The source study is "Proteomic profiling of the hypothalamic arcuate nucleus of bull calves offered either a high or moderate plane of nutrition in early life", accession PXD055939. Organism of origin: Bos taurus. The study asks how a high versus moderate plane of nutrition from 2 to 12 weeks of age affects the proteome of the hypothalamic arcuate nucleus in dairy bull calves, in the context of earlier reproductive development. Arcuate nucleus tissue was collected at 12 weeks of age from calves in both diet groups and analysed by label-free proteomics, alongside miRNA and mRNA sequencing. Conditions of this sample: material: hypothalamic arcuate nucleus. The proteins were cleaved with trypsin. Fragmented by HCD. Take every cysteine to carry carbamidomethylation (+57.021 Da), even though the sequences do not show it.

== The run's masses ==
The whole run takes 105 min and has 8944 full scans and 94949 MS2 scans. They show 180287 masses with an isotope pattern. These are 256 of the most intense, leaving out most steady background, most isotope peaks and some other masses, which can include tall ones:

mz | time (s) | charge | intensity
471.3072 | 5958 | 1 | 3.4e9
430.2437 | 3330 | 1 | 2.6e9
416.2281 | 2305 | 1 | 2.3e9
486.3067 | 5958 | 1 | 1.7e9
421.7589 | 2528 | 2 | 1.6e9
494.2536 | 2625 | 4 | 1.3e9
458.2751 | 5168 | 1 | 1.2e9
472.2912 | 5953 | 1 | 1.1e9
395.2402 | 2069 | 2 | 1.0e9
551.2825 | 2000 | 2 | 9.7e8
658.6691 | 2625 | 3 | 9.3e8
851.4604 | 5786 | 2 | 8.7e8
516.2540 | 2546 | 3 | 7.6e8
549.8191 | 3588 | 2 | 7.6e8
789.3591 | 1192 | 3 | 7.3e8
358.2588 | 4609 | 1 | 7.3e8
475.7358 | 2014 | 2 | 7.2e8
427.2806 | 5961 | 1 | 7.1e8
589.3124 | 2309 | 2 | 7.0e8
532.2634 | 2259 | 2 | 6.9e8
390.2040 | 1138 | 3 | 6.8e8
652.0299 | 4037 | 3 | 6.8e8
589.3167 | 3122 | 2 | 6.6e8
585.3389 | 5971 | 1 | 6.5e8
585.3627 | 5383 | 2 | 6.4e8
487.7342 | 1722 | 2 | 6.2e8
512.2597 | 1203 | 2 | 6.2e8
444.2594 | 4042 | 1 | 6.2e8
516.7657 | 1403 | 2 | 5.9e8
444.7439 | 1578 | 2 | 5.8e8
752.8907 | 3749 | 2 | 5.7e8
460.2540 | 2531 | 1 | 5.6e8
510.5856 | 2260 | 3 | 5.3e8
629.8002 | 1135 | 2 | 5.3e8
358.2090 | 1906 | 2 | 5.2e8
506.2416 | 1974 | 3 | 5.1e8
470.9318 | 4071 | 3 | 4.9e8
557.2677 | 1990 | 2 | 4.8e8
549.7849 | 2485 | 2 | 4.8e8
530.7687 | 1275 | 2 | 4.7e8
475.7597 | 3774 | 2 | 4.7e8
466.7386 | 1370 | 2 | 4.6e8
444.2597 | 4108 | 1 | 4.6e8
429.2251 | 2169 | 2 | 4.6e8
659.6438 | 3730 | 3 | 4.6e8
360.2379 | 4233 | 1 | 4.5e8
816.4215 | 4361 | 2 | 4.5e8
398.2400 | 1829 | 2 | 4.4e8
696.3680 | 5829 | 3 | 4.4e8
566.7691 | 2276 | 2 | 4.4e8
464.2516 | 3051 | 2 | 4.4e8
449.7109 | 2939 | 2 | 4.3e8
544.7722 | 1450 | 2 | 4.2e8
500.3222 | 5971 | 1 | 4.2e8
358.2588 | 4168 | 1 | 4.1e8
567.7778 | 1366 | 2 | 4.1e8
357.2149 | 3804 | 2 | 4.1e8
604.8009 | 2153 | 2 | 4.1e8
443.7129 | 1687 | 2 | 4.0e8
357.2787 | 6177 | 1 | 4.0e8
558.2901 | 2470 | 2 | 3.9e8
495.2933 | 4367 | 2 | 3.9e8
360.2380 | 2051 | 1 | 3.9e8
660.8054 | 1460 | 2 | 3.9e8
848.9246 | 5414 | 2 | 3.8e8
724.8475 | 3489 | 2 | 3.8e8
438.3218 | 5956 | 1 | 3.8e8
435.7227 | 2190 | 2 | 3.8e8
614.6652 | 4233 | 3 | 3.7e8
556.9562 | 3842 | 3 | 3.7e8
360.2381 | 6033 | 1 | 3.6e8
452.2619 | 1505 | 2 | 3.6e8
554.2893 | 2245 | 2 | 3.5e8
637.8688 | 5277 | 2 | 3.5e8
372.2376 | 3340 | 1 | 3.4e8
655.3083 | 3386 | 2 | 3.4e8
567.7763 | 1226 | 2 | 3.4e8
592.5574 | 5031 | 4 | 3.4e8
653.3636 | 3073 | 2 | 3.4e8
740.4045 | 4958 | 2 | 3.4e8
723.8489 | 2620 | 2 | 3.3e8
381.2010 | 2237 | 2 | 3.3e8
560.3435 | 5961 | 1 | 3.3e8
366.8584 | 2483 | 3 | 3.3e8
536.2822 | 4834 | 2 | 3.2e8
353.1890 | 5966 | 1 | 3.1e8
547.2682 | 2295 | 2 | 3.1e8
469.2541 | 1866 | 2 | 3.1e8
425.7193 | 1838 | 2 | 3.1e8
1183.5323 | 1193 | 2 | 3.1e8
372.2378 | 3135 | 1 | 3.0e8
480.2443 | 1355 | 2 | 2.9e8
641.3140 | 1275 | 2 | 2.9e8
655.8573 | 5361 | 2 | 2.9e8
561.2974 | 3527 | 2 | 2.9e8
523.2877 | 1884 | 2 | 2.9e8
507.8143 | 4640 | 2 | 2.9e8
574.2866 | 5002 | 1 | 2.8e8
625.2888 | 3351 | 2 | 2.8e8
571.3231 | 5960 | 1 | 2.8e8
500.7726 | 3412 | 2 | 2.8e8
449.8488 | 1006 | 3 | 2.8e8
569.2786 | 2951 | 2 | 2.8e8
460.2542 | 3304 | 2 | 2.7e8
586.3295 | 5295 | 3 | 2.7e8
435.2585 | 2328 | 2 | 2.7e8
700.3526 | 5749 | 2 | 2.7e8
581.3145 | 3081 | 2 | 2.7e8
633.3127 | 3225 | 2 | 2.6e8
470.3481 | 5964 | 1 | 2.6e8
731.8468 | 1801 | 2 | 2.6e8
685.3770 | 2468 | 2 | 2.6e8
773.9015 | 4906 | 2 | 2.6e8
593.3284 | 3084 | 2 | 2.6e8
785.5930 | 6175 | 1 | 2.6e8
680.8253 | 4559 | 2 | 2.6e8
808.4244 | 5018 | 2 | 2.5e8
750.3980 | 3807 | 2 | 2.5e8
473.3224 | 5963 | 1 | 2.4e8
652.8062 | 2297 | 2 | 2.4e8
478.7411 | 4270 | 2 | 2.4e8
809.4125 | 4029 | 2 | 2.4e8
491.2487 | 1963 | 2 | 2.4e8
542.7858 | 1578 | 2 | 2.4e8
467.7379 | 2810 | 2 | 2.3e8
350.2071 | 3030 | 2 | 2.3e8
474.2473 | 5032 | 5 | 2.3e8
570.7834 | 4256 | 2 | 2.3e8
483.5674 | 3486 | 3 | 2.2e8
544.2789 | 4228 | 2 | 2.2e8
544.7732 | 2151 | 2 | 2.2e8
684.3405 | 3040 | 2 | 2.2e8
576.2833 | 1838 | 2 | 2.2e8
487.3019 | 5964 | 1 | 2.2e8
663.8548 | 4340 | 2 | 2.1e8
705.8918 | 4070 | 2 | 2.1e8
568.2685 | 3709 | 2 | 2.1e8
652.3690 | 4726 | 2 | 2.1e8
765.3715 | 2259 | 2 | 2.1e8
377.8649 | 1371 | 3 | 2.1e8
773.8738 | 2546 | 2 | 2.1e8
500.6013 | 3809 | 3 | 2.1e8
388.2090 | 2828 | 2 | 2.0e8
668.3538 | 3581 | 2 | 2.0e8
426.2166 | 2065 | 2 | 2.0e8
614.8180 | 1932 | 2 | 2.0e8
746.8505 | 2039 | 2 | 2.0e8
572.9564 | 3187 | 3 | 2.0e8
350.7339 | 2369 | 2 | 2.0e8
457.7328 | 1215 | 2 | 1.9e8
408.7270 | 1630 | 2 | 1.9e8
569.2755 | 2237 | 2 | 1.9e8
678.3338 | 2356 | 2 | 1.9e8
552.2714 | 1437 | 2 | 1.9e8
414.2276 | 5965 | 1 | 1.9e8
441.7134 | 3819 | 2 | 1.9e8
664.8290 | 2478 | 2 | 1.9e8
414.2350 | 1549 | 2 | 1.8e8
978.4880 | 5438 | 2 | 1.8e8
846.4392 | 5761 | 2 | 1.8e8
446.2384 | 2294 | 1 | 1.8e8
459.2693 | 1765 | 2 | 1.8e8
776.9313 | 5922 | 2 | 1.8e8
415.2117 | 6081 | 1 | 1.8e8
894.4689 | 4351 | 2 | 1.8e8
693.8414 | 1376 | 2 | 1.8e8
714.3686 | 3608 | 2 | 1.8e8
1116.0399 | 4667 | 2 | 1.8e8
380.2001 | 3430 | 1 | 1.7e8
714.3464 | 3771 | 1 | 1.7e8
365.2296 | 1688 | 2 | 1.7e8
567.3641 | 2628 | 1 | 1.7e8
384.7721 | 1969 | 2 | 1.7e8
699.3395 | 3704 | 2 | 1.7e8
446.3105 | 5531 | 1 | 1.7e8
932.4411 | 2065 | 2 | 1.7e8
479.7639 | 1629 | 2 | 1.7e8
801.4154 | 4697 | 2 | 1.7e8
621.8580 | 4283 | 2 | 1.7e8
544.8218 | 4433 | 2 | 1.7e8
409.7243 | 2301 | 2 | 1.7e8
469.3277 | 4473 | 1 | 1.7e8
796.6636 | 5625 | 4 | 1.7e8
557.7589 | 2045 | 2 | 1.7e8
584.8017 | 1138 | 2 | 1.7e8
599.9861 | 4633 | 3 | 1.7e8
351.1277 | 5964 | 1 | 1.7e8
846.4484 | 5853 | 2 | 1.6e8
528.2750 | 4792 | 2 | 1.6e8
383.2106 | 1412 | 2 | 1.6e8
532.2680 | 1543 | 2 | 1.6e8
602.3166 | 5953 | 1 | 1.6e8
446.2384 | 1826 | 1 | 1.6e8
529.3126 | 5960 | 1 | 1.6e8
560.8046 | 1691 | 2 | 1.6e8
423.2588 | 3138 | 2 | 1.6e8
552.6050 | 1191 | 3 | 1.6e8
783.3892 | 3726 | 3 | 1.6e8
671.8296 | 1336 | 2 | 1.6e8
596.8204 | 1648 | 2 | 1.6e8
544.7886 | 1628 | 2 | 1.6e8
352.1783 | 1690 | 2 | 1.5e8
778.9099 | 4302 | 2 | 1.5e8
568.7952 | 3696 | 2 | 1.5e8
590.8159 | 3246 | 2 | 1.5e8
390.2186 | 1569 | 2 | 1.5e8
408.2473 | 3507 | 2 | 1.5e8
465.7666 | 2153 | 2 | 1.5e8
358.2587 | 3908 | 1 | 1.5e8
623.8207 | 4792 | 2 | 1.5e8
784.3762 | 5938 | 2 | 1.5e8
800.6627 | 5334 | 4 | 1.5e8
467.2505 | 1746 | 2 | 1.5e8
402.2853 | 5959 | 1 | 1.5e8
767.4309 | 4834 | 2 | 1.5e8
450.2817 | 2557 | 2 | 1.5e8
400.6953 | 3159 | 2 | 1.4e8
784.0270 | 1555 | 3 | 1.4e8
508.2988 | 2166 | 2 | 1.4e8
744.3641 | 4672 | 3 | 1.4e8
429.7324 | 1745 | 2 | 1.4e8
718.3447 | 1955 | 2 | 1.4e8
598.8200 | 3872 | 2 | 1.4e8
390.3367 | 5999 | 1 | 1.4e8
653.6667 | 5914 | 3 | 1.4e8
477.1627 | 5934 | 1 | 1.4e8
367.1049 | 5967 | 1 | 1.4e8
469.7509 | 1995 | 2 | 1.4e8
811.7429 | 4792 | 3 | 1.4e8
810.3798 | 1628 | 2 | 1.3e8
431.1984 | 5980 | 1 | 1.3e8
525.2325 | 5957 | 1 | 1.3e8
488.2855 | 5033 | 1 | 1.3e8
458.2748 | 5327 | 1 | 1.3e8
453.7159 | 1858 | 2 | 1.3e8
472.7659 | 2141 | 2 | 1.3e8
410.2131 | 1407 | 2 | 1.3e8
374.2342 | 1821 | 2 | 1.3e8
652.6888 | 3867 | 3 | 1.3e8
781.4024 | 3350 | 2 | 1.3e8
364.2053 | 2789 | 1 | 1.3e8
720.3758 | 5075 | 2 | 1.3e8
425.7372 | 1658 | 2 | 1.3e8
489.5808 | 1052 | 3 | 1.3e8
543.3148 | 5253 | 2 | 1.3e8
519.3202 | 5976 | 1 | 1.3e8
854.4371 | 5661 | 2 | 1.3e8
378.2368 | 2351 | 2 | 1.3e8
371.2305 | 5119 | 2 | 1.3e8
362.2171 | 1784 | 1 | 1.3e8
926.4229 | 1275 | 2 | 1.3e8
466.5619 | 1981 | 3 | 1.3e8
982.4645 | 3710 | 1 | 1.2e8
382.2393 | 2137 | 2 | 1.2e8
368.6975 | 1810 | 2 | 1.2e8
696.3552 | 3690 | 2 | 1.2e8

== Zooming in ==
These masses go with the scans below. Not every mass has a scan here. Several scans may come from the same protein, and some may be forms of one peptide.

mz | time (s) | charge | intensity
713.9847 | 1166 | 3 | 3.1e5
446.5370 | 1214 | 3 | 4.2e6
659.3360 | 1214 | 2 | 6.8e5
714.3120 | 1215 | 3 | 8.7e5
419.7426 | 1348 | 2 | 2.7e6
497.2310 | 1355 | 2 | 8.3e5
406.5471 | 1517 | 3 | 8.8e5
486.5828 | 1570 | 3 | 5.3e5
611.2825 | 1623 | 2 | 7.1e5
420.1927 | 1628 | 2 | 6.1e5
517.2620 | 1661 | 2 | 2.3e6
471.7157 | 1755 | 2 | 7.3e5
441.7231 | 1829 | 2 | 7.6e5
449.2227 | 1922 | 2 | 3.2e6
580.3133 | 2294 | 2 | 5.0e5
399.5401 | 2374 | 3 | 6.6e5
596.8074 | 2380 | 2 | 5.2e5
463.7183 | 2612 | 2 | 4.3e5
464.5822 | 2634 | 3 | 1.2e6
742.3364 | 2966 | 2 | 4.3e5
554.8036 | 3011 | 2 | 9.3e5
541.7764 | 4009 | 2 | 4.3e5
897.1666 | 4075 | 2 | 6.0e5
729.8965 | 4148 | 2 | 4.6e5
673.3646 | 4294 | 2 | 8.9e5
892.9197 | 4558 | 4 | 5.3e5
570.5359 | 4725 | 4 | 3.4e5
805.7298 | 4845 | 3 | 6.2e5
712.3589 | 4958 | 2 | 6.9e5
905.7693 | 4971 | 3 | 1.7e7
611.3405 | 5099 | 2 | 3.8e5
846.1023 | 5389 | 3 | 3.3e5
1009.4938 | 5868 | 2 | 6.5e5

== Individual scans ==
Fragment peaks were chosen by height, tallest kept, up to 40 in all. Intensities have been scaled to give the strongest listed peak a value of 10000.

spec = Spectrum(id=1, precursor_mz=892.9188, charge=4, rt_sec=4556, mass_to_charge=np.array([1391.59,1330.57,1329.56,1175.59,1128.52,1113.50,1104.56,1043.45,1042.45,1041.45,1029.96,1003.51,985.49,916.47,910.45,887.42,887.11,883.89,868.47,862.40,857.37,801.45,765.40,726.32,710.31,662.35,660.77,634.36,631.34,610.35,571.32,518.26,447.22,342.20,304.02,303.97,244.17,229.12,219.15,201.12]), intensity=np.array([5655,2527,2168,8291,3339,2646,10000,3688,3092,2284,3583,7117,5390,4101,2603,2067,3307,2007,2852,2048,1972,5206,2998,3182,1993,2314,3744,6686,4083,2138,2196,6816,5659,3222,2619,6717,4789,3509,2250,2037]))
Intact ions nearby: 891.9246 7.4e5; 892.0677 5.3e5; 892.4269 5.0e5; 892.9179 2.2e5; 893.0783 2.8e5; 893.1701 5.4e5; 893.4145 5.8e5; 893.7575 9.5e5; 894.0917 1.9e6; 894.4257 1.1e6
First choice: VPHDPVALEEHFRDDDEGPVSNQGYMPYLNK [0.60]; none of these [0.40]
From: Switch-associated protein 70 (SWAP70, P0C1G6), if the peptide is right
Annotation:
634.36 y5
765.40 y6
985.49 y8
1029.96 b18²⁺

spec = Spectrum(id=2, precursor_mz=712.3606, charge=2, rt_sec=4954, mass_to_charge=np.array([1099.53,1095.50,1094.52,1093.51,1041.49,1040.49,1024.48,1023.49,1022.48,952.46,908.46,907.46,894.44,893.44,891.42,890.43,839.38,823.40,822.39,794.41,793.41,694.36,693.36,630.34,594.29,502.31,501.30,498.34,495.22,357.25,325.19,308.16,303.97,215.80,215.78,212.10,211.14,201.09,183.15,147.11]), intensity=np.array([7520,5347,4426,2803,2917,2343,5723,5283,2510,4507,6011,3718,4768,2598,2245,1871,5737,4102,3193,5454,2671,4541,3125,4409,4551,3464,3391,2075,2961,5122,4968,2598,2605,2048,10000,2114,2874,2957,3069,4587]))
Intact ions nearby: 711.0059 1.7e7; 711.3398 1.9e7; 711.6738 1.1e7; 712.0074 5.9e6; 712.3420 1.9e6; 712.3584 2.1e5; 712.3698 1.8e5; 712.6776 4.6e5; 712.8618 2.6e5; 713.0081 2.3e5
First choice: NPLFITEEDAFK [0.90]
From: Switch-associated protein 70 (SWAP70, P0C1G6)
Annotation:
147.11 y1
212.10 b2
308.16 b3-NH3
325.19 b3
839.38 y7
952.46 y8
1041.49 b9-H2O
1099.53 y9
Probable second peptide in the scan: DELHVVEAEAMNYEGSPIK (3+, m/z 711.01): y3 357.25, b4 495.22, y5 501.30, y6 630.34, b6 693.36, b7 822.39, b8 893.44, y8 907.46, b9 1022.48, b10 1093.51

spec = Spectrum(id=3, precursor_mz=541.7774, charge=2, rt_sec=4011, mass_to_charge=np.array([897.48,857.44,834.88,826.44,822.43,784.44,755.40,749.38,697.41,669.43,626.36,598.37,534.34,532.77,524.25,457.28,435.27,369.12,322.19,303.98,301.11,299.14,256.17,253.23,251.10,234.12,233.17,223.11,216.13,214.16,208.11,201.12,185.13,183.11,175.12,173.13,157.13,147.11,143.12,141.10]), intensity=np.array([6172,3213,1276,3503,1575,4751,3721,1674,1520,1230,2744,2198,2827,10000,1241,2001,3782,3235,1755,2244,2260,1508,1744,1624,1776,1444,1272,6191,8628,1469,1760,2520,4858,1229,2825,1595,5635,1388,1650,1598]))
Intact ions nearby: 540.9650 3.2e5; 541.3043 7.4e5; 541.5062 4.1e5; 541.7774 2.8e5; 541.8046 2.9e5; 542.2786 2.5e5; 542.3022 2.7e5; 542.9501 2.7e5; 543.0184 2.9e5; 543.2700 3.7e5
First choice: QPCYVLFR [0.99]
From: Twinfilin-1 (TWF1, Q56JV6)
Annotation:
175.12 y1
208.11 b2-H2O
322.19 y2
369.12 b3-NH3
435.27 y3
532.77 precursor-H2O²⁺
534.34 y4
697.41 y5
857.44 y6

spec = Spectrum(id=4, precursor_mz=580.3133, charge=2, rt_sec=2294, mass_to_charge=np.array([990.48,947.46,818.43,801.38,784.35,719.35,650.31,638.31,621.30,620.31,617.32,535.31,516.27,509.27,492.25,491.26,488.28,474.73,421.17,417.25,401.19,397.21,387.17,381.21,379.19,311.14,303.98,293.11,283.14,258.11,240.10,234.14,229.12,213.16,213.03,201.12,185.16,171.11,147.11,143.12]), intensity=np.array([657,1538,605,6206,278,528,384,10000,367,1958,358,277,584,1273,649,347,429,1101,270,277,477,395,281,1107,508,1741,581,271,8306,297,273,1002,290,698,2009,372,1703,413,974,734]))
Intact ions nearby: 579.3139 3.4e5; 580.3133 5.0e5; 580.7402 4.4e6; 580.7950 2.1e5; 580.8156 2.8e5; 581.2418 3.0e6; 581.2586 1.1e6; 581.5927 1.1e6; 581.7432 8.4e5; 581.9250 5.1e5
First choice: LVEVTEEVNK [0.90]
From: Shootin-1 (SHTN1, A0A3Q1MCX8)
Annotation:
147.11 y1
185.16 a2
213.16 b2
719.35 y6
818.43 y7
947.46 y8

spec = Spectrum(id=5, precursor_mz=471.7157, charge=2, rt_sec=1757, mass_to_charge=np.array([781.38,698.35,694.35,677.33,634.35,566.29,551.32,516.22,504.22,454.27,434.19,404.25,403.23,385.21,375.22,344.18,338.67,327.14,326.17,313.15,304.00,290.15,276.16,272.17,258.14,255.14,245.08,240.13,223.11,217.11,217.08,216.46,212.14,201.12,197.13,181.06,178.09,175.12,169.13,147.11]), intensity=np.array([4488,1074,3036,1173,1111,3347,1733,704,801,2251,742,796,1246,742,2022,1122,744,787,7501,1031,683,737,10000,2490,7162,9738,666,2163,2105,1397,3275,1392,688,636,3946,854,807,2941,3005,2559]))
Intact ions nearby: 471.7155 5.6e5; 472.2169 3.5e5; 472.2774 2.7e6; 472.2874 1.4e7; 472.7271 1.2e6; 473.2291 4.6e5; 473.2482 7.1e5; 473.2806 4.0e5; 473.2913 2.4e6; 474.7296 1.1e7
First choice: DEM(+15.99)FGTVK [0.90]
From: Twinfilin-1 (TWF1, Q56JV6)
Annotation:
147.11 y1
217.08 a2
245.08 b2
404.25 y4
551.32 y5
634.35 y6-CH4SO
698.35 y6

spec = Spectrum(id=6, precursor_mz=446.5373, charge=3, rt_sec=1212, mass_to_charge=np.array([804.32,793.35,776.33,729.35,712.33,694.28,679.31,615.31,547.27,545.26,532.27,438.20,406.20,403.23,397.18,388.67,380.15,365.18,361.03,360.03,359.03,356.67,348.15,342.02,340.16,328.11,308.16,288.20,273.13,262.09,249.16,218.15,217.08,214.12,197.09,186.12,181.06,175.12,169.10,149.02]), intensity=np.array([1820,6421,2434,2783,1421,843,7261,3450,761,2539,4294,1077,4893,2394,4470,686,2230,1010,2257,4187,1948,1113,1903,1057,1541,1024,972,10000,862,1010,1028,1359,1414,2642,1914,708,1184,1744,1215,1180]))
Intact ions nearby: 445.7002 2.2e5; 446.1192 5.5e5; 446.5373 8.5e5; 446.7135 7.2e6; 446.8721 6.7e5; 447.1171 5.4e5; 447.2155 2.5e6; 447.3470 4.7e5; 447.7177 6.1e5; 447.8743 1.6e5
First choice: DEGPHSAVPDDAK [0.90]
From: Nucleosome assembly protein 1-like 5 (NAP1L5, Q1RMM5)
Annotation:
217.08 a2
218.15 y2
273.13 y5²⁺
328.11 int(PDD)
365.18 y11³⁺
397.18 b8²⁺
545.26 y5
547.27 y11²⁺
694.28 b7
793.35 b8

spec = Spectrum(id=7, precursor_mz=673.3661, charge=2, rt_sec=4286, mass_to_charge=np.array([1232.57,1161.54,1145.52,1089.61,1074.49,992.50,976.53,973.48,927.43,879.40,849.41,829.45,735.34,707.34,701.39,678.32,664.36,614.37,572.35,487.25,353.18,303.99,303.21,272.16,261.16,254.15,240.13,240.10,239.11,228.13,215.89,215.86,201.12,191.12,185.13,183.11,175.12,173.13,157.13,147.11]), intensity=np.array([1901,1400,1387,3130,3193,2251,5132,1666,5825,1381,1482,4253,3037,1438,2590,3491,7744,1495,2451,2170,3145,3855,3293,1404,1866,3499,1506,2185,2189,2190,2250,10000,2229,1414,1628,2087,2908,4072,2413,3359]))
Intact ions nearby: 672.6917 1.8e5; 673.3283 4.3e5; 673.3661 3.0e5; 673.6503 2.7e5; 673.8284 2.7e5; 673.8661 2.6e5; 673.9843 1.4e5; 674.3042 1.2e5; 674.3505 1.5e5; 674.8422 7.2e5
First choice: QQLFQELQGVR [0.99]
From: Chaperone Ric-8A (RIC8A, Q5E9J8)
Annotation:
175.12 y1
239.11 b2-H2O
240.10 b2-NH3
353.18 b3-NH3
572.35 y5
664.36 precursor-H2O²⁺
701.39 y6
829.45 y7
976.53 y8
1089.61 y9
Probable second peptide in the scan: ISAFGYLECSAK (2+, m/z 673.33): y1 147.11, b2 201.12, b3 272.16, y6 707.34, y8 927.43, y9 1074.49, y10 1145.52, y11 1232.57

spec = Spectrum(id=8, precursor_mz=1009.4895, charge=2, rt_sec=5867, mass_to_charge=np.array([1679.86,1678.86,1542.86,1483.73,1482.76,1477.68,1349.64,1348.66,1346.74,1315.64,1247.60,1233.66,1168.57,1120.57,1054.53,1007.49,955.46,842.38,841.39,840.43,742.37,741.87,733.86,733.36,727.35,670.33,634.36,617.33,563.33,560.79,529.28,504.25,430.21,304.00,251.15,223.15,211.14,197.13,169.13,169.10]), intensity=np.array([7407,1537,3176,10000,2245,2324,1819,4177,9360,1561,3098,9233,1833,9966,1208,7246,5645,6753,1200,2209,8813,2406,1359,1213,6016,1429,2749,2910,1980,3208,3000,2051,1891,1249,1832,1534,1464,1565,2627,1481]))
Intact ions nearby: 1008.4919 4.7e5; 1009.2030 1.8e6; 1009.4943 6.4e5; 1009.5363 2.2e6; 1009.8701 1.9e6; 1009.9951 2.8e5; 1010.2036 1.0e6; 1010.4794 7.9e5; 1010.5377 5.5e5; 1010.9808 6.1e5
First choice: AVADALETGEEDVVMEALR [0.60]; none of these [0.40]
From: Chaperone Ric-8A (RIC8A, Q5E9J8), if the peptide is right
Annotation:
670.33 b7
1247.60 y11
1348.66 y12
1477.68 y13

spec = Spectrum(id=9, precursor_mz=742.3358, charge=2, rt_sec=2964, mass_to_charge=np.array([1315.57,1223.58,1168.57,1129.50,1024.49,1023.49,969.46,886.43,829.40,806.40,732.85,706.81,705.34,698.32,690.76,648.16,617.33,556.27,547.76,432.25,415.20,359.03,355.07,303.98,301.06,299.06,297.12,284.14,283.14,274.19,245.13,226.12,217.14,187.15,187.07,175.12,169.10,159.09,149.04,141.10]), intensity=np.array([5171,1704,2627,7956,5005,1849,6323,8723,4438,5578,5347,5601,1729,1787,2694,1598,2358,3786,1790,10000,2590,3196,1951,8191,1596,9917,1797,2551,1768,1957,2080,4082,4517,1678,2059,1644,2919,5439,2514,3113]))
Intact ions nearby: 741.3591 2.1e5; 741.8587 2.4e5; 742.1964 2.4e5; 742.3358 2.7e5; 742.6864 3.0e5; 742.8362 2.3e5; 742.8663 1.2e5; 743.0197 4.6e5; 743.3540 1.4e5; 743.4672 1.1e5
First choice: APWCYTTNSEVR [0.99]
From: Plasminogen (PLG, P06868)
Annotation:
141.10 a2
159.09 immonium W
169.10 b2
175.12 y1
274.19 y2
705.34 y6
706.81 y11²⁺
806.40 y7
969.46 y8
1129.50 y9
1315.57 y10

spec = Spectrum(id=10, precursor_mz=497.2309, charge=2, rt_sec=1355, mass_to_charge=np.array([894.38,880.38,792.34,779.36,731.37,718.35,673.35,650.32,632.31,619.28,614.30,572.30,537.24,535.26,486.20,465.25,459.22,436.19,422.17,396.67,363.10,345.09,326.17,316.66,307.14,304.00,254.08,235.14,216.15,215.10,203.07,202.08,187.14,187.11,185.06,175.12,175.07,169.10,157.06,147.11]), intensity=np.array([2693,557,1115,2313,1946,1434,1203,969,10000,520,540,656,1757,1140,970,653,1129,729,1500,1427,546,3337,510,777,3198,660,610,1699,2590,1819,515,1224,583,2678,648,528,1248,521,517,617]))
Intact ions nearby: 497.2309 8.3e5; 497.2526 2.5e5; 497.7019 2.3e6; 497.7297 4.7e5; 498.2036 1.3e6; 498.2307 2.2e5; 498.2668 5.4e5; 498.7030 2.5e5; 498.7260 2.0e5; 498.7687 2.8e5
First choice: VDELTCEK [0.99]
From: C-Jun-amino-terminal kinase-interacting protein 4 (SPAG9, A0A3Q1NAH5)
Annotation:
147.11 y1
187.11 a2
215.10 b2
316.66 y5-H2O²⁺
436.19 y3
537.24 y4
632.31 y5-H2O
650.32 y5
779.36 y6
894.38 y7

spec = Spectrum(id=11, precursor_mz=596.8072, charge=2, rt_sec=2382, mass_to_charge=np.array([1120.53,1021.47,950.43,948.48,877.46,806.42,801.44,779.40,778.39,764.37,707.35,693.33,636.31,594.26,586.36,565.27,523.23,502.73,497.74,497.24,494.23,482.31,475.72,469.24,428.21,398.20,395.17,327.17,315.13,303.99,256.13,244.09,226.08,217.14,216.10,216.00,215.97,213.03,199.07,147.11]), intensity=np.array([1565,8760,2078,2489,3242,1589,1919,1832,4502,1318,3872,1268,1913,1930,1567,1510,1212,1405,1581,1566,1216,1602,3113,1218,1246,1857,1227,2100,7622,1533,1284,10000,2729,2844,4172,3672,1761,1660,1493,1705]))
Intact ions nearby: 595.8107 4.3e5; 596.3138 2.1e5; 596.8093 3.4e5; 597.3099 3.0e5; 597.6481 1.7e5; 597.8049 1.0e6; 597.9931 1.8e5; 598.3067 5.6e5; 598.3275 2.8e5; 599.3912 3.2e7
First choice: MIM(+15.99)TNPIATGK [0.90]
From: LIM and cysteine-rich domains protein 1 (LMCD1, Q17QE2)
Annotation:
147.11 y1
217.14 a2
586.36 y6
801.44 y8
948.48 y9

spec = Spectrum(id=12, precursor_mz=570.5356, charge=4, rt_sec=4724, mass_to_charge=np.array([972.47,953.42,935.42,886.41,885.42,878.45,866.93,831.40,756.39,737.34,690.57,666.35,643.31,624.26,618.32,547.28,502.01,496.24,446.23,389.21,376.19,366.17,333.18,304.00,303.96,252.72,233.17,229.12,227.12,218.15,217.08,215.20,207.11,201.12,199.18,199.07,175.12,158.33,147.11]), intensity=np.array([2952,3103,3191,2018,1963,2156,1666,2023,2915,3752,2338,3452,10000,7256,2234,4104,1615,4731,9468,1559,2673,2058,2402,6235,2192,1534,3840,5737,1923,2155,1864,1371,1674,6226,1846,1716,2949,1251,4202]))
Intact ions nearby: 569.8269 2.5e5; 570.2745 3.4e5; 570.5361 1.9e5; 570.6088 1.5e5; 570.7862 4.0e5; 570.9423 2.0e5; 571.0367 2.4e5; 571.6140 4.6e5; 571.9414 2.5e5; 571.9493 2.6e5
First choice: VEFLPVHWHSSLGGDATGVDR [0.90]
From: SEC23-interacting protein (SEC23IP, A0AAA9TNE8)
Annotation:
175.12 y1
201.12 a2
229.12 b2
376.19 b3
389.21 y3
446.23 y4
547.28 y5
618.32 y6
831.40 b15²⁺
866.93 b16²⁺
Probable second peptide in the scan: EHVEEISELFYDAK (3+, m/z 570.27): y1 147.11, y2 218.15, y3 333.18, b3 366.17, y4 496.24, b5 624.26, y5 643.31, y6 756.39, b8 953.42, y8 972.47

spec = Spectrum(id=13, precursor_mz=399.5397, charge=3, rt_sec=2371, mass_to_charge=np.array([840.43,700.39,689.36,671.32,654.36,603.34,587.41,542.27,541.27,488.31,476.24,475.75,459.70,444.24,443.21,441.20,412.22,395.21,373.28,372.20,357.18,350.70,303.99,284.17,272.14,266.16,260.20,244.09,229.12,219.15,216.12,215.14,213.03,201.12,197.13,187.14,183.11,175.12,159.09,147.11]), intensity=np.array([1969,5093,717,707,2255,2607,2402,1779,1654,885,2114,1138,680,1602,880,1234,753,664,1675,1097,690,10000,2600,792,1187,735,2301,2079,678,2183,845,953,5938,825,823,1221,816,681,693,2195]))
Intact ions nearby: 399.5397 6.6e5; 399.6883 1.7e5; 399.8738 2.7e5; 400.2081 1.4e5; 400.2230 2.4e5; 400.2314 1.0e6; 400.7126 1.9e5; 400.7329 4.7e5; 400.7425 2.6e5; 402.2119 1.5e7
First choice: LDQWLEQHK [0.99]
From: NmrA-like family domain-containing protein 1 (NMRAL1, Q0VCN1)
Annotation:
147.11 y1
159.09 immonium W
201.12 a2
229.12 b2
266.16 y2-H2O
284.17 y2
357.18 b3
395.21 y3-NH3
475.75 y7-H2O²⁺
476.24 y7-NH3²⁺
541.27 y4
542.27 y8²⁺
654.36 y5
840.43 y6

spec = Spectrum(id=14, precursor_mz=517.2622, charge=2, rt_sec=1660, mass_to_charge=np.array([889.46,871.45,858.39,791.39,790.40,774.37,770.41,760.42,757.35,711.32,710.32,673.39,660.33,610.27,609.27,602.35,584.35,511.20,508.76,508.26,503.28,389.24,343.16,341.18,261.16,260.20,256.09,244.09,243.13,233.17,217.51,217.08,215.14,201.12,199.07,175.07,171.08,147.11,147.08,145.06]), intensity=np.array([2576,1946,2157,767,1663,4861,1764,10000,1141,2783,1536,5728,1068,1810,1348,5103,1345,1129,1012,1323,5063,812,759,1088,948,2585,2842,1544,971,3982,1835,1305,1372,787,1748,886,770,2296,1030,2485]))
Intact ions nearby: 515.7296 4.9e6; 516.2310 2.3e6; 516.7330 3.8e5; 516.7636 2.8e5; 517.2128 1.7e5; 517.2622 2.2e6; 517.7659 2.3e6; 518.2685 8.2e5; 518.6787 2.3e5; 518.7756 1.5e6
First choice: GSESAVNELK [0.99]
From: Shootin-1 (SHTN1, A0A3Q1MCX8)
Annotation:
145.06 b2
147.11 y1
199.07 int(SE-H2O)
215.14 int(EL-CO)
217.08 int(SE)
243.13 int(EL)
244.09 int(NE)
256.09 b3-H2O
260.20 y2
343.16 int(VNE)
389.24 y3
503.28 y4
508.26 precursor-H2O²⁺
602.35 y5
673.39 y6
760.42 y7
871.45 y8-H2O
889.46 y8

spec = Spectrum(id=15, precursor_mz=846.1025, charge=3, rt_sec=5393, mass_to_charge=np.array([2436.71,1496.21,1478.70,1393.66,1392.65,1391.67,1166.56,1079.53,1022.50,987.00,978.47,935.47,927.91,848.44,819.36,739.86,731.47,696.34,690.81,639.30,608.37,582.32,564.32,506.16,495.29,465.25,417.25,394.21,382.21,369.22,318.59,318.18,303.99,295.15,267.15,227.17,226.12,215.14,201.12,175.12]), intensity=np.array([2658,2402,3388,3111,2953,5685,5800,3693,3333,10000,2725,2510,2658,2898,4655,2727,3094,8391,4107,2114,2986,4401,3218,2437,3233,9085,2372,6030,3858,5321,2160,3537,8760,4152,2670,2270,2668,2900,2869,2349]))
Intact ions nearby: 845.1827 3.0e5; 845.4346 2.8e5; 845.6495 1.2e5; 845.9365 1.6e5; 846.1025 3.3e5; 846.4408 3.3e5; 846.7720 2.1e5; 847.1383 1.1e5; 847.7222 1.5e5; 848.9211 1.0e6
First choice: FFVAVPGQVISPQSGSSGTDLTVDK [0.90]
From: C-Jun-amino-terminal kinase-interacting protein 4 (SPAG9, A0A3Q1NAH5)
Annotation:
201.12 int(IS)
215.14 int(LT)
226.12 int(PQ)
267.15 a2
295.15 b2
318.18 int(FVA)
382.21 int(VPGQ)
394.21 b3
417.25 int(FVAV)
465.25 b4
564.32 b5
582.32 int(PGQVIS)
639.30 y13-NH3²⁺
696.34 y14²⁺
739.86 y15²⁺
848.44 y8
935.47 y9
987.00 y20²⁺
1022.50 y10
1079.53 y11
1166.56 y12
1391.67 y14
1478.70 y15

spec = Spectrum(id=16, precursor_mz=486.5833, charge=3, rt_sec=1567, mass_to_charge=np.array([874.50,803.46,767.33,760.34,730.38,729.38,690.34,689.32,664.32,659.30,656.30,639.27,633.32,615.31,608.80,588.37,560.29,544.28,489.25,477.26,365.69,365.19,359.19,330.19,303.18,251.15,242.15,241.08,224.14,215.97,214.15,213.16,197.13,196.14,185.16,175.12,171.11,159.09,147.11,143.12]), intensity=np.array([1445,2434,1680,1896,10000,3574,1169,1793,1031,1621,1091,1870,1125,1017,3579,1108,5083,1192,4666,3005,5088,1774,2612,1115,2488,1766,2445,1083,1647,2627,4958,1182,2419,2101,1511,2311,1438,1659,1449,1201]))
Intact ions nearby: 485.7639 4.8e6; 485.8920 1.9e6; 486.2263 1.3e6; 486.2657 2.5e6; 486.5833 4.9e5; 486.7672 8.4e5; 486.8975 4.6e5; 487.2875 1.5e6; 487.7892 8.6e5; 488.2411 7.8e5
First choice: LQEALEDERQAR [0.90]
From: Switch-associated protein 70 (SWAP70, P0C1G6)
Annotation:
175.12 y1
214.15 a2
224.14 b2-H2O
242.15 b2
544.28 y9²⁺
608.80 y10²⁺
664.32 y11-NH3²⁺

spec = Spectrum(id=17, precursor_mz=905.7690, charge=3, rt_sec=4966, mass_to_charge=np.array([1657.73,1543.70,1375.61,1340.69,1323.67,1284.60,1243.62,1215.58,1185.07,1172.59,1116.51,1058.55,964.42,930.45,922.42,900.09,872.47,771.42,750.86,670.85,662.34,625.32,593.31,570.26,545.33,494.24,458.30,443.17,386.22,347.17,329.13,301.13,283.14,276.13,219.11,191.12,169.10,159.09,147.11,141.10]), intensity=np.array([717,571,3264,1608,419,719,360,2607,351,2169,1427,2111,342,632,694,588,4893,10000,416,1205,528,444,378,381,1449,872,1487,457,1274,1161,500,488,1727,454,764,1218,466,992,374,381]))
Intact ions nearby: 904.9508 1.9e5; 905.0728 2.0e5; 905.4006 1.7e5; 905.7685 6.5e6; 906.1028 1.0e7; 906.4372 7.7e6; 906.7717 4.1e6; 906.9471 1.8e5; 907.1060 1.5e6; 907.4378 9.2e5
First choice: AFQFVEAHGEVCPANWTPESPTIK [0.99]
From: Thioredoxin-dependent peroxide reductase, mitochondrial (PRDX3, P35705)
Annotation:
141.10 int(PA-CO)
147.11 y1
159.09 immonium W
169.10 int(PA)
191.12 a2
219.11 b2
276.13 int(FQ)
283.14 int(PAN)
301.13 int(NW)
329.13 int(CPA)
347.17 b3
386.22 y7²⁺
443.17 int(CPAN)
458.30 y4
494.24 b4
545.33 y5
593.31 b5
625.32 int(PESPTI)
670.85 y12²⁺
750.86 y13²⁺
771.42 y7
872.47 y8
900.09 precursor-NH3³⁺
922.42 b16²⁺
930.45 b8
964.42 b17-NH3²⁺
1058.55 y9
1116.51 b10
1172.59 y10
1185.07 y21²⁺
1215.58 b11
1243.62 y11
1340.69 y12
1375.61 b12
1543.70 b14
1657.73 b15

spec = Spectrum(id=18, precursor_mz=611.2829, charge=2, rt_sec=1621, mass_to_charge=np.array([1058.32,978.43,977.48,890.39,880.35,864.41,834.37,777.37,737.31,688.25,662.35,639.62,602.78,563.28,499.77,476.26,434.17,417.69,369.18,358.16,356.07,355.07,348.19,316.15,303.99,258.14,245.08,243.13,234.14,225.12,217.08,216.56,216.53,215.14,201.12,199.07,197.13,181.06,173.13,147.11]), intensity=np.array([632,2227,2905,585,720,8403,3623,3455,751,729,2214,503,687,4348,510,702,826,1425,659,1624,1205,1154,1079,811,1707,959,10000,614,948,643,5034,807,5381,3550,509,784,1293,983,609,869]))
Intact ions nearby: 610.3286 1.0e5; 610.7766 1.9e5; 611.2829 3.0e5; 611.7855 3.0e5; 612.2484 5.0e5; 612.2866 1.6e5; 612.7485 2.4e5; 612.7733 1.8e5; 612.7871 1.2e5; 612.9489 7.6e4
First choice: DELSDVSQGGSK [0.99]
From: C-Jun-amino-terminal kinase-interacting protein 4 (SPAG9, A0A3Q1NAH5)
Annotation:
147.11 y1
173.13 int(LS-CO)
201.12 int(LS)
215.14 int(EL-CO)
217.08 a2
225.12 int(EL-H2O)
234.14 y2
243.13 int(EL)
245.08 b2
316.15 int(LSD)
348.19 y4
358.16 b3
563.28 y6
602.78 precursor-NH3²⁺
662.35 y7
777.37 y8
864.41 y9
977.48 y10

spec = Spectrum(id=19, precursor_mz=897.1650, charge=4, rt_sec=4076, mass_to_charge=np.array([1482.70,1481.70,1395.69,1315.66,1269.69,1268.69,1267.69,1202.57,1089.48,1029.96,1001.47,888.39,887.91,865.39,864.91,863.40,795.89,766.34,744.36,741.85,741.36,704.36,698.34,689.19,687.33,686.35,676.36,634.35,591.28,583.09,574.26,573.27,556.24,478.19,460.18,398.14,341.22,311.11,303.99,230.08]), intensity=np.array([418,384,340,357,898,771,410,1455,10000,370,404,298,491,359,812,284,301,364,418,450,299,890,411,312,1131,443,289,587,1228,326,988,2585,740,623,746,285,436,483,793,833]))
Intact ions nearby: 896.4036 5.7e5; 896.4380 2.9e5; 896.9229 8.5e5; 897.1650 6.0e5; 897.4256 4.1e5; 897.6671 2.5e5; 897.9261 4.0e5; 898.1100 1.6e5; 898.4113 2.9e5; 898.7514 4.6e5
First choice: VPHDPVALEEHFRDDDEGPVSNQGYM(+15.99)PYLNK via the M+1 peak [0.55]; none of these [0.45]
From: Switch-associated protein 70 (SWAP70, P0C1G6), if the peptide is right
Annotation:
634.35 y5
1001.47 y8
1029.96 b18²⁺

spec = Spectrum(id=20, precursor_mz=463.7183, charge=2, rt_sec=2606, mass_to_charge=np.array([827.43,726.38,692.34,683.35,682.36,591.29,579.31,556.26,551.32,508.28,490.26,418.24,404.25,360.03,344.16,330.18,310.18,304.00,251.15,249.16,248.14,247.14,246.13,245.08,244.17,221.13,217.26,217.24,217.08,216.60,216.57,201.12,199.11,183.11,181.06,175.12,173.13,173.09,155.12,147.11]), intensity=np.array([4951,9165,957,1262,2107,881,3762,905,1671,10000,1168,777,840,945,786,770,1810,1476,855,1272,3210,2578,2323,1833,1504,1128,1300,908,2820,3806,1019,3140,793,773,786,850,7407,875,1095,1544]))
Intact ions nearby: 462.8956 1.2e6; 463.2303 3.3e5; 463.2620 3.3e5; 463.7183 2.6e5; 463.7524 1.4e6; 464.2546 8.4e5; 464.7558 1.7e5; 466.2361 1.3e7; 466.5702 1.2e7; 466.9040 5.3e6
Compared with scan 5, this peptide measures about 15.99 Da lighter. The peaks in common include scan 5's b2, y1, y4 and y5. Shifted by that mass: scan 5's y6 to 682.36.
First choice: DEMFGTVK [0.90]
From: Twinfilin-1 (TWF1, Q56JV6)
Annotation:
147.11 y1
217.08 a2
245.08 b2
404.25 y4
551.32 y5
682.36 y6

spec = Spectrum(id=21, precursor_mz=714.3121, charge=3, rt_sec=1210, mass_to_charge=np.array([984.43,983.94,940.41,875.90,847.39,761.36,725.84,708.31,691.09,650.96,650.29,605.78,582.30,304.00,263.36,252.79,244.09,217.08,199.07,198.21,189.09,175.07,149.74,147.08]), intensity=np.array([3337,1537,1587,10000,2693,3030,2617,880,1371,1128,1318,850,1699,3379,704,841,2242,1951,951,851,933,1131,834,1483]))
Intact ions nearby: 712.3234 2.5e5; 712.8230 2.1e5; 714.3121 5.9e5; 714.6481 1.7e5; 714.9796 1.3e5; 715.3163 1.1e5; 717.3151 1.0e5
First choice: SSSEGGDAGN(+0.98)DTRNTTSDLQK [0.50]; SSSEGGDAGNDTRN(+0.98)TTSDLQK [0.25]; SSSEGGDAGNDTRNTTSDLQ(+0.98)K [0.10]; none of these [0.15]
The doubt is over which residue is modified.
From: HDGF like 3 (HDGFL3, A0AAA9TTJ4)
Annotation for the leading candidate:
147.08 a2
175.07 b2
189.09 int(TS)
199.07 int(SE-H2O)
217.08 int(SE)
244.09 b3-H2O
582.30 y10²⁺
708.31 precursor-H2O³⁺
725.84 y13²⁺
761.36 y14²⁺
847.39 y16²⁺
875.90 y17²⁺
940.41 y18²⁺
983.94 y19²⁺
984.43 y19²⁺ M+1

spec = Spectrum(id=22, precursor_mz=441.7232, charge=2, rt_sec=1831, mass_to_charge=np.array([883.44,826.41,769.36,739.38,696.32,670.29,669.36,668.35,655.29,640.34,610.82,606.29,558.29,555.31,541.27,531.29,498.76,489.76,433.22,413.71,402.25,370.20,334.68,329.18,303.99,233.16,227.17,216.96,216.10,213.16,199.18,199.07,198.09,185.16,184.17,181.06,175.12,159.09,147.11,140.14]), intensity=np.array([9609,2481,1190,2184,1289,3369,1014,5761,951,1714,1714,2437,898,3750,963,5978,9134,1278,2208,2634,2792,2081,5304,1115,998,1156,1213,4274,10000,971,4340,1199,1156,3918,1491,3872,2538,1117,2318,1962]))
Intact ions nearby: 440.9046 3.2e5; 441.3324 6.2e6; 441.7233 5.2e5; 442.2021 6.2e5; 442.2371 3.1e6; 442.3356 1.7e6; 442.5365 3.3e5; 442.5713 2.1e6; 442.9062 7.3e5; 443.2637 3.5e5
First choice: LVNM(+15.99)FDK [0.85]; none of these [0.15]
From: Chaperone Ric-8A (RIC8A, Q5E9J8)
Annotation:
147.11 y1
185.16 a2
213.16 b2
433.22 precursor-NH3²⁺
606.29 y5-CH4SO
670.29 y5
769.36 y6
Probable second peptide in the scan: SQLLGSAHEVQR (3+, m/z 442.24): y1 175.12, b2 216.10, b3 329.18, y3 402.25, y4 531.29, y5 668.35, y6 739.38, y7 826.41, y8 883.44

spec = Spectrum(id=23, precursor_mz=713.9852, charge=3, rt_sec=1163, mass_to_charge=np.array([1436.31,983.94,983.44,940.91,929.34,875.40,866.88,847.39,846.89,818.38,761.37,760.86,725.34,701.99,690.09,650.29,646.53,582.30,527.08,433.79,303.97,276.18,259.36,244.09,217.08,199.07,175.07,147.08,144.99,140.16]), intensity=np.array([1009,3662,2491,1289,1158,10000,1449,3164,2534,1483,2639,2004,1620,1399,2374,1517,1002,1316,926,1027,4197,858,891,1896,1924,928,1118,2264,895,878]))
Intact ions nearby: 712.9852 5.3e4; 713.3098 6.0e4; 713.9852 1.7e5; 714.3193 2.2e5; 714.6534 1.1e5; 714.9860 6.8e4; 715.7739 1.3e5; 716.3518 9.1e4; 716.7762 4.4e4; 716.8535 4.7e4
First choice: SSSEGGDAGNDTRNTTSDLQK [0.90]
From: HDGF like 3 (HDGFL3, A0AAA9TTJ4)
Annotation:
147.08 a2
175.07 b2
199.07 int(SE-H2O)
217.08 int(SE)
244.09 b3-H2O
582.30 y10²⁺
725.34 y13²⁺
760.86 y14²⁺
761.37 y14²⁺ M+1
818.38 y15²⁺
846.89 y16²⁺
847.39 y16²⁺ M+1
866.88 y17-NH3²⁺
875.40 y17²⁺
983.44 y19²⁺
983.94 y19²⁺ M+1

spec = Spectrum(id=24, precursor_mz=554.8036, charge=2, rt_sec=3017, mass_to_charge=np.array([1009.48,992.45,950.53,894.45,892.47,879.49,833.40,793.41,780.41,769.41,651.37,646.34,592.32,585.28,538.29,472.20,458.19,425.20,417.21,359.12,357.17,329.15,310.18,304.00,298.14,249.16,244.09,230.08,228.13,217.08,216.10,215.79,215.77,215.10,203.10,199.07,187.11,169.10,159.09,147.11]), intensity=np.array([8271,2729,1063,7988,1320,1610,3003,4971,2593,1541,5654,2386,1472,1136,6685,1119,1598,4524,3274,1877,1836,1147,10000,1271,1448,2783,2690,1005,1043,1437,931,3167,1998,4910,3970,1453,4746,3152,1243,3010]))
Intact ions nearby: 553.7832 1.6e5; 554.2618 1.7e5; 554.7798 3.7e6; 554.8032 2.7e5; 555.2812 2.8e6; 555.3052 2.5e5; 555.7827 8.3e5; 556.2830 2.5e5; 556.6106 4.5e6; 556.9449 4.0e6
First choice: ASAGNYIATLK [0.90]
From: Proteasome subunit beta type-8 (PSMB8, Q3T112)
Annotation:
147.11 y1
879.49 y8
950.53 y9

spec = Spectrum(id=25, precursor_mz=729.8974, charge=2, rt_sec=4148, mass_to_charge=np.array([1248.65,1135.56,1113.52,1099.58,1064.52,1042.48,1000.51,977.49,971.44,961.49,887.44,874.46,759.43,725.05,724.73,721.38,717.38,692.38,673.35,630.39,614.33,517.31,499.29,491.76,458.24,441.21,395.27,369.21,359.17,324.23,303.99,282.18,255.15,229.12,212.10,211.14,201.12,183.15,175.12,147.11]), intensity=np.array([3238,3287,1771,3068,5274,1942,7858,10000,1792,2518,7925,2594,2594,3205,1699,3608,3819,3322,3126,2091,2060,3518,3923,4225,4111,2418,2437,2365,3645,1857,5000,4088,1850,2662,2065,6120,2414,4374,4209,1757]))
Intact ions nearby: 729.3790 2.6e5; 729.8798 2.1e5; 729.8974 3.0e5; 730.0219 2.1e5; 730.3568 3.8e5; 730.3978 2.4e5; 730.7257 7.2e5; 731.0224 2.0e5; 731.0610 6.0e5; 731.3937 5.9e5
First choice: LPLASPYPLEGSSK [0.99]
From: Calmodulin regulated spectrin associated protein family member 3 (CAMSAP3, E1BPZ9)
Annotation:
147.11 y1
183.15 a2
211.14 b2
282.18 int(PLA)
324.23 b3
369.21 int(PLAS)
395.27 b4
673.35 y13²⁺
717.38 y7
721.38 precursor-NH3²⁺
977.49 y9
1064.52 y10
1135.56 y11
1248.65 y12

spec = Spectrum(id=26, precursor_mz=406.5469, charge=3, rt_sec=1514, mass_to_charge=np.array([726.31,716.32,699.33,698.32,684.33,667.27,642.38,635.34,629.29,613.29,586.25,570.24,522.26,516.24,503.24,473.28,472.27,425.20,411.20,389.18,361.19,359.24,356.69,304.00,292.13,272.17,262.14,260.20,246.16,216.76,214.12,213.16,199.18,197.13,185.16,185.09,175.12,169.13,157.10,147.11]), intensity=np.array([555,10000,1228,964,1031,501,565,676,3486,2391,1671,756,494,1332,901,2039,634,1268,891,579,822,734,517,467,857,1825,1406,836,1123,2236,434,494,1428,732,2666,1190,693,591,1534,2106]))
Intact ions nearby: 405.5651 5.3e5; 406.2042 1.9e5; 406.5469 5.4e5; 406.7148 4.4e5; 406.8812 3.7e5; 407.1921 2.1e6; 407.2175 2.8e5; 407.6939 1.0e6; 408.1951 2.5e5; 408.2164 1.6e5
First choice: LVPSHAPDEPR [0.99]
From: Hyaluronidase-2 (HYAL2, Q8SQG8)
Annotation:
175.12 y1
185.16 a2
213.16 b2
272.17 y2
411.20 y7²⁺
503.24 y9²⁺
516.24 y4
522.26 b10²⁺
613.29 y5
684.33 y6

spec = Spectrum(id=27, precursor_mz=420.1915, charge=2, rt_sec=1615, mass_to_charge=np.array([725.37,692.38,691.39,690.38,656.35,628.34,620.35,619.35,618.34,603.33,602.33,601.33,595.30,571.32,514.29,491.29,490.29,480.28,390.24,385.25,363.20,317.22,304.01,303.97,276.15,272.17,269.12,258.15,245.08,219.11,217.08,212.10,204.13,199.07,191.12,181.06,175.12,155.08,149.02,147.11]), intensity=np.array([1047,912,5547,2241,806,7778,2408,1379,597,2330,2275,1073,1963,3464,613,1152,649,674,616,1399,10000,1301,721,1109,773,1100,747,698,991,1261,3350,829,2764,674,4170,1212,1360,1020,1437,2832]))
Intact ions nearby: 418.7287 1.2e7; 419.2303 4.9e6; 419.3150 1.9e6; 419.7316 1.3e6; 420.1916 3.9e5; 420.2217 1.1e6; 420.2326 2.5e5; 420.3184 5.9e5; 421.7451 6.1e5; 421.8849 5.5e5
First choice: DEDYLGK [0.99]
From: SEC23-interacting protein (SEC23IP, A0AAA9TNE8)
Annotation:
147.11 y1
204.13 y2
217.08 a2
245.08 b2
317.22 y3
480.28 y4
595.30 y5

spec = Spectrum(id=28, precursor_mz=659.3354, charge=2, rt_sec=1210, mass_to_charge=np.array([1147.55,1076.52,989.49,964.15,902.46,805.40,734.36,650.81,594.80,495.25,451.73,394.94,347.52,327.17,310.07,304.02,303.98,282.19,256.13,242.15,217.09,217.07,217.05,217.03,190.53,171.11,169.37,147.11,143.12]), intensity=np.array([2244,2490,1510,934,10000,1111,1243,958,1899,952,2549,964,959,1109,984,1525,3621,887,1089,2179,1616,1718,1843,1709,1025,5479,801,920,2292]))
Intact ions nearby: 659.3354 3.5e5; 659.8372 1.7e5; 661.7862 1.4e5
First choice: VAASSPAASNSEVK [0.99]
From: Calmodulin regulated spectrin associated protein family member 3 (CAMSAP3, E1BPZ9)
Annotation:
143.12 a2
147.11 y1
171.11 b2
242.15 b3
256.13 int(SPA)
327.17 int(SPAA)
451.73 y9²⁺
495.25 y10²⁺
734.36 y7
805.40 y8
902.46 y9
989.49 y10
1076.52 y11
1147.55 y12

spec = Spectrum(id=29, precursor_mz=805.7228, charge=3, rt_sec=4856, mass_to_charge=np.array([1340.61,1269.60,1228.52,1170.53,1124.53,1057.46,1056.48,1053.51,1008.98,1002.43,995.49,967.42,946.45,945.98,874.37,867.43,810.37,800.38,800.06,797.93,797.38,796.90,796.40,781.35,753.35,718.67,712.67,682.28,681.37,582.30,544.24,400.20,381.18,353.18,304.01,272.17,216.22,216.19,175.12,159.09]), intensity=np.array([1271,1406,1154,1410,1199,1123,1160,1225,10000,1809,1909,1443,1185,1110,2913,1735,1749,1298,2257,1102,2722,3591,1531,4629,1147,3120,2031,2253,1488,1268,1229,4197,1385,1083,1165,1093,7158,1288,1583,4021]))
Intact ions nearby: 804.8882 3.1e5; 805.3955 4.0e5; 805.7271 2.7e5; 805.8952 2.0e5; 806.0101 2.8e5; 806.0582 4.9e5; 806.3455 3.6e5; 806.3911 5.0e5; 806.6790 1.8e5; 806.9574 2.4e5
First choice: LDDGHLN(+0.98)NSLGSPVQADVYFPR [0.45]; LDDGHLNN(+0.98)SLGSPVQADVYFPR [0.40]; none of these [0.15]
The doubt is over which residue is modified.
From: Galectin (LGALSL, A0A3Q1MR14)
Annotation for the leading candidate:
175.12 y1
272.17 y2
582.30 y4
681.37 y5
796.40 y6
867.43 y7
967.42 b9
995.49 y8

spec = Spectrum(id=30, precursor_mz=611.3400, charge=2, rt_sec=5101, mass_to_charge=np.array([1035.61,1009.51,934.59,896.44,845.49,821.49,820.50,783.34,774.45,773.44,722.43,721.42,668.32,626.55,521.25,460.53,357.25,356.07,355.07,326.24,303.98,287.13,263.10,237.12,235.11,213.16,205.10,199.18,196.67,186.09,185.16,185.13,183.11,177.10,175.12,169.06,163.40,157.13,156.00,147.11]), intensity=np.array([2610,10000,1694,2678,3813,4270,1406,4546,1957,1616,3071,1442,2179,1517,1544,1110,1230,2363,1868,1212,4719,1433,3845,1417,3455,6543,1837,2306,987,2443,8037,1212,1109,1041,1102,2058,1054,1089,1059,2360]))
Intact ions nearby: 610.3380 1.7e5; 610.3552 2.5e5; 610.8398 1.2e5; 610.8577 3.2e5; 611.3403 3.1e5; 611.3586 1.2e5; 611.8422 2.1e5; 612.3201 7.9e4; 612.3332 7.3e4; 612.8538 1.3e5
First choice: LVLLDFSEGTK [0.99]
From: UEV and lactate/malate dehyrogenase domains (UEVLD, A0A3Q1MK61)
Annotation:
147.11 y1
185.16 a2
213.16 b2
326.24 b3
521.25 y5
668.32 y6
783.34 y7
896.44 y8
1009.51 y9

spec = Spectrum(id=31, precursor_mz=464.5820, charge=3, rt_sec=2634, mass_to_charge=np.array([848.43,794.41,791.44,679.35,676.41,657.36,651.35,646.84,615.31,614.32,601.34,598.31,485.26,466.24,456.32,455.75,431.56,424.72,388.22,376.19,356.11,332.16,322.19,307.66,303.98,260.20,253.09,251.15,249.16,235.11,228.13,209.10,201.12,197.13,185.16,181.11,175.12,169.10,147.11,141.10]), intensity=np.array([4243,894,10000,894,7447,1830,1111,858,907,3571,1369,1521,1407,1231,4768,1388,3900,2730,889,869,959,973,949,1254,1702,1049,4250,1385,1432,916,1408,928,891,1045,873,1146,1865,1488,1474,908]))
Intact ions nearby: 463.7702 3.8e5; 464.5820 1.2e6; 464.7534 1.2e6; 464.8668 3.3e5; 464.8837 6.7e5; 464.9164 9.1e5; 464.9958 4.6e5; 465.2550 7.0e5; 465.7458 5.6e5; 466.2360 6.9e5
First choice: VPAYLPHPEGPSK [0.99]
From: Calmodulin regulated spectrin associated protein family member 3 (CAMSAP3, E1BPZ9)
Annotation:
147.11 y1
197.13 b2
307.66 y6²⁺
332.16 int(PAY)
376.19 y7²⁺
388.22 y4
424.72 y8²⁺
431.56 y12³⁺
598.31 y11²⁺
614.32 y6
646.84 y12²⁺
848.43 y8

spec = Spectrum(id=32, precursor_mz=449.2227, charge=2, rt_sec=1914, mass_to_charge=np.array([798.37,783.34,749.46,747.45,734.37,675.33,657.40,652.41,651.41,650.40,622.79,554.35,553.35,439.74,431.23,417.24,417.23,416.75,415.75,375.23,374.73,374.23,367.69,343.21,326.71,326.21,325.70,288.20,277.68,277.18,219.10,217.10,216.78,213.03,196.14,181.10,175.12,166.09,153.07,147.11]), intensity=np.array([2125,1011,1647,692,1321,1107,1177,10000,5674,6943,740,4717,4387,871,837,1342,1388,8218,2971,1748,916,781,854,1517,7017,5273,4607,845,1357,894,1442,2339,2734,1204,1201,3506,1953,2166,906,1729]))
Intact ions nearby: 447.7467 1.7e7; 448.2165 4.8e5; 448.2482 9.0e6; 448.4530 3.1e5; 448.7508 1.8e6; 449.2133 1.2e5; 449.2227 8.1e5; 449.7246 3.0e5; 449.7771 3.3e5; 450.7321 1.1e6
First choice: VM(+15.99)EEFVK [0.90]
From: LIM and cysteine-rich domains protein 1 (LMCD1, Q17QE2)
Annotation:
147.11 y1
734.37 y6-CH4SO
798.37 y6
Probable second peptide in the scan: M(+15.99)PPPLPAR (2+, m/z 447.75): y1 175.12, y3 343.21, y5 553.35, y6 650.40, y7 747.45

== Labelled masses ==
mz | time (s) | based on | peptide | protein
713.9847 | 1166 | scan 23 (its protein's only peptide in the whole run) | SSSEGGDAGNDTRNTTSDLQK | HDGFL3 (rests on one peptide)
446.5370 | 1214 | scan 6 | DEGPHSAVPDDAK | NAP1L5
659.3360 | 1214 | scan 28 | VAASSPAASNSEVK | CAMSAP3
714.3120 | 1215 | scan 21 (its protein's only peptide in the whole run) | SSSEGGDAGN(+0.98)DTRNTTSDLQK (site uncertain) | HDGFL3 (rests on one peptide)
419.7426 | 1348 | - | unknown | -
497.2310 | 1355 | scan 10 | VDELTCEK | SPAG9
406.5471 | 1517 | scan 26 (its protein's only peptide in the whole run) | LVPSHAPDEPR | HYAL2 (rests on one peptide)
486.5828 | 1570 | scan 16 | LQEALEDERQAR | SWAP70
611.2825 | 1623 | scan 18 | DELSDVSQGGSK | SPAG9
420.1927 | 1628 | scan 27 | DEDYLGK | SEC23IP
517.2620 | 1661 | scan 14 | GSESAVNELK | SHTN1
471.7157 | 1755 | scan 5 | DEM(+15.99)FGTVK | TWF1
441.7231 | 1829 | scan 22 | LVNM(+15.99)FDK | RIC8A
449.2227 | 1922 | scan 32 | VM(+15.99)EEFVK | LMCD1
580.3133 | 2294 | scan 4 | LVEVTEEVNK | SHTN1
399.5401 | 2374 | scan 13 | LDQWLEQHK | NMRAL1
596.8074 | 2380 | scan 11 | MIM(+15.99)TNPIATGK | LMCD1
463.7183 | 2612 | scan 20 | DEMFGTVK | TWF1
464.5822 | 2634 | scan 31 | VPAYLPHPEGPSK | CAMSAP3
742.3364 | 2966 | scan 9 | APWCYTTNSEVR | PLG
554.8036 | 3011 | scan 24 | ASAGNYIATLK | PSMB8
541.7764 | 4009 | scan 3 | QPCYVLFR | TWF1
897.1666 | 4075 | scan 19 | VPHDPVALEEHFRDDDEGPVSNQGYM(+15.99)PYLNK via the M+1 peak (uncertain) | SWAP70, if the peptide is right
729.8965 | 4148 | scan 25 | LPLASPYPLEGSSK | CAMSAP3
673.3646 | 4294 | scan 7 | QQLFQELQGVR | RIC8A
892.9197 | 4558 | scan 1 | VPHDPVALEEHFRDDDEGPVSNQGYMPYLNK (uncertain) | SWAP70, if the peptide is right
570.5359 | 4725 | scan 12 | VEFLPVHWHSSLGGDATGVDR | SEC23IP
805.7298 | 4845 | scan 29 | LDDGHLN(+0.98)NSLGSPVQADVYFPR (site uncertain) | LGALSL
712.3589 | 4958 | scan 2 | NPLFITEEDAFK | SWAP70
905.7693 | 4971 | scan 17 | AFQFVEAHGEVCPANWTPESPTIK | PRDX3
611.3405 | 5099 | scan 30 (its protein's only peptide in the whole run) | LVLLDFSEGTK | UEVLD (rests on one peptide)
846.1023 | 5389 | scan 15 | FFVAVPGQVISPQSGSSGTDLTVDK | SPAG9
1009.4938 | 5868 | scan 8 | AVADALETGEEDVVMEALR (uncertain) | RIC8A, if the peptide is right

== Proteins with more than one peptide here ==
- Scans 2 and 16: 2 peptides of Switch-associated protein 70 (SWAP70, P0C1G6). These scans cover residues 106-117 and 429-440 of its 585 residues. Scans 1 and 19 may belong here too.
- Scans 3, 5 and 20: 2 peptides of Twinfilin-1 (TWF1, Q56JV6). These scans cover residues 65-72 and 119-126 of its 350 residues.
- Scans 4 and 14: 2 peptides of Shootin-1 (SHTN1, A0A3Q1MCX8). These scans cover residues 172-181 and 442-451 of its 628 residues.
- Scans 7 and 22: 2 peptides of Chaperone Ric-8A (RIC8A, Q5E9J8). These scans cover residues 180-190 and 482-488 of its 530 residues. Scan 8 may belong here too.
- Scans 10, 15 and 18: 3 peptides of C-Jun-amino-terminal kinase-interacting protein 4 (SPAG9, A0A3Q1NAH5). These scans cover residues 248-259, 424-431 and 1227-1251 of its 1320 residues.
- Scans 11 and 32: 2 peptides of LIM and cysteine-rich domains protein 1 (LMCD1, Q17QE2). These scans cover residues 99-109 and 181-187 of its 363 residues.
- Scans 12 and 27: 2 peptides of SEC23-interacting protein (SEC23IP, A0AAA9TNE8). These scans cover residues 459-479 and 898-904 of its 966 residues.
- Scans 25, 28 and 31: 3 peptides of Calmodulin regulated spectrin associated protein family member 3 (CAMSAP3, E1BPZ9). These scans cover residues 520-533, 542-554 and 576-589 of its 1276 residues.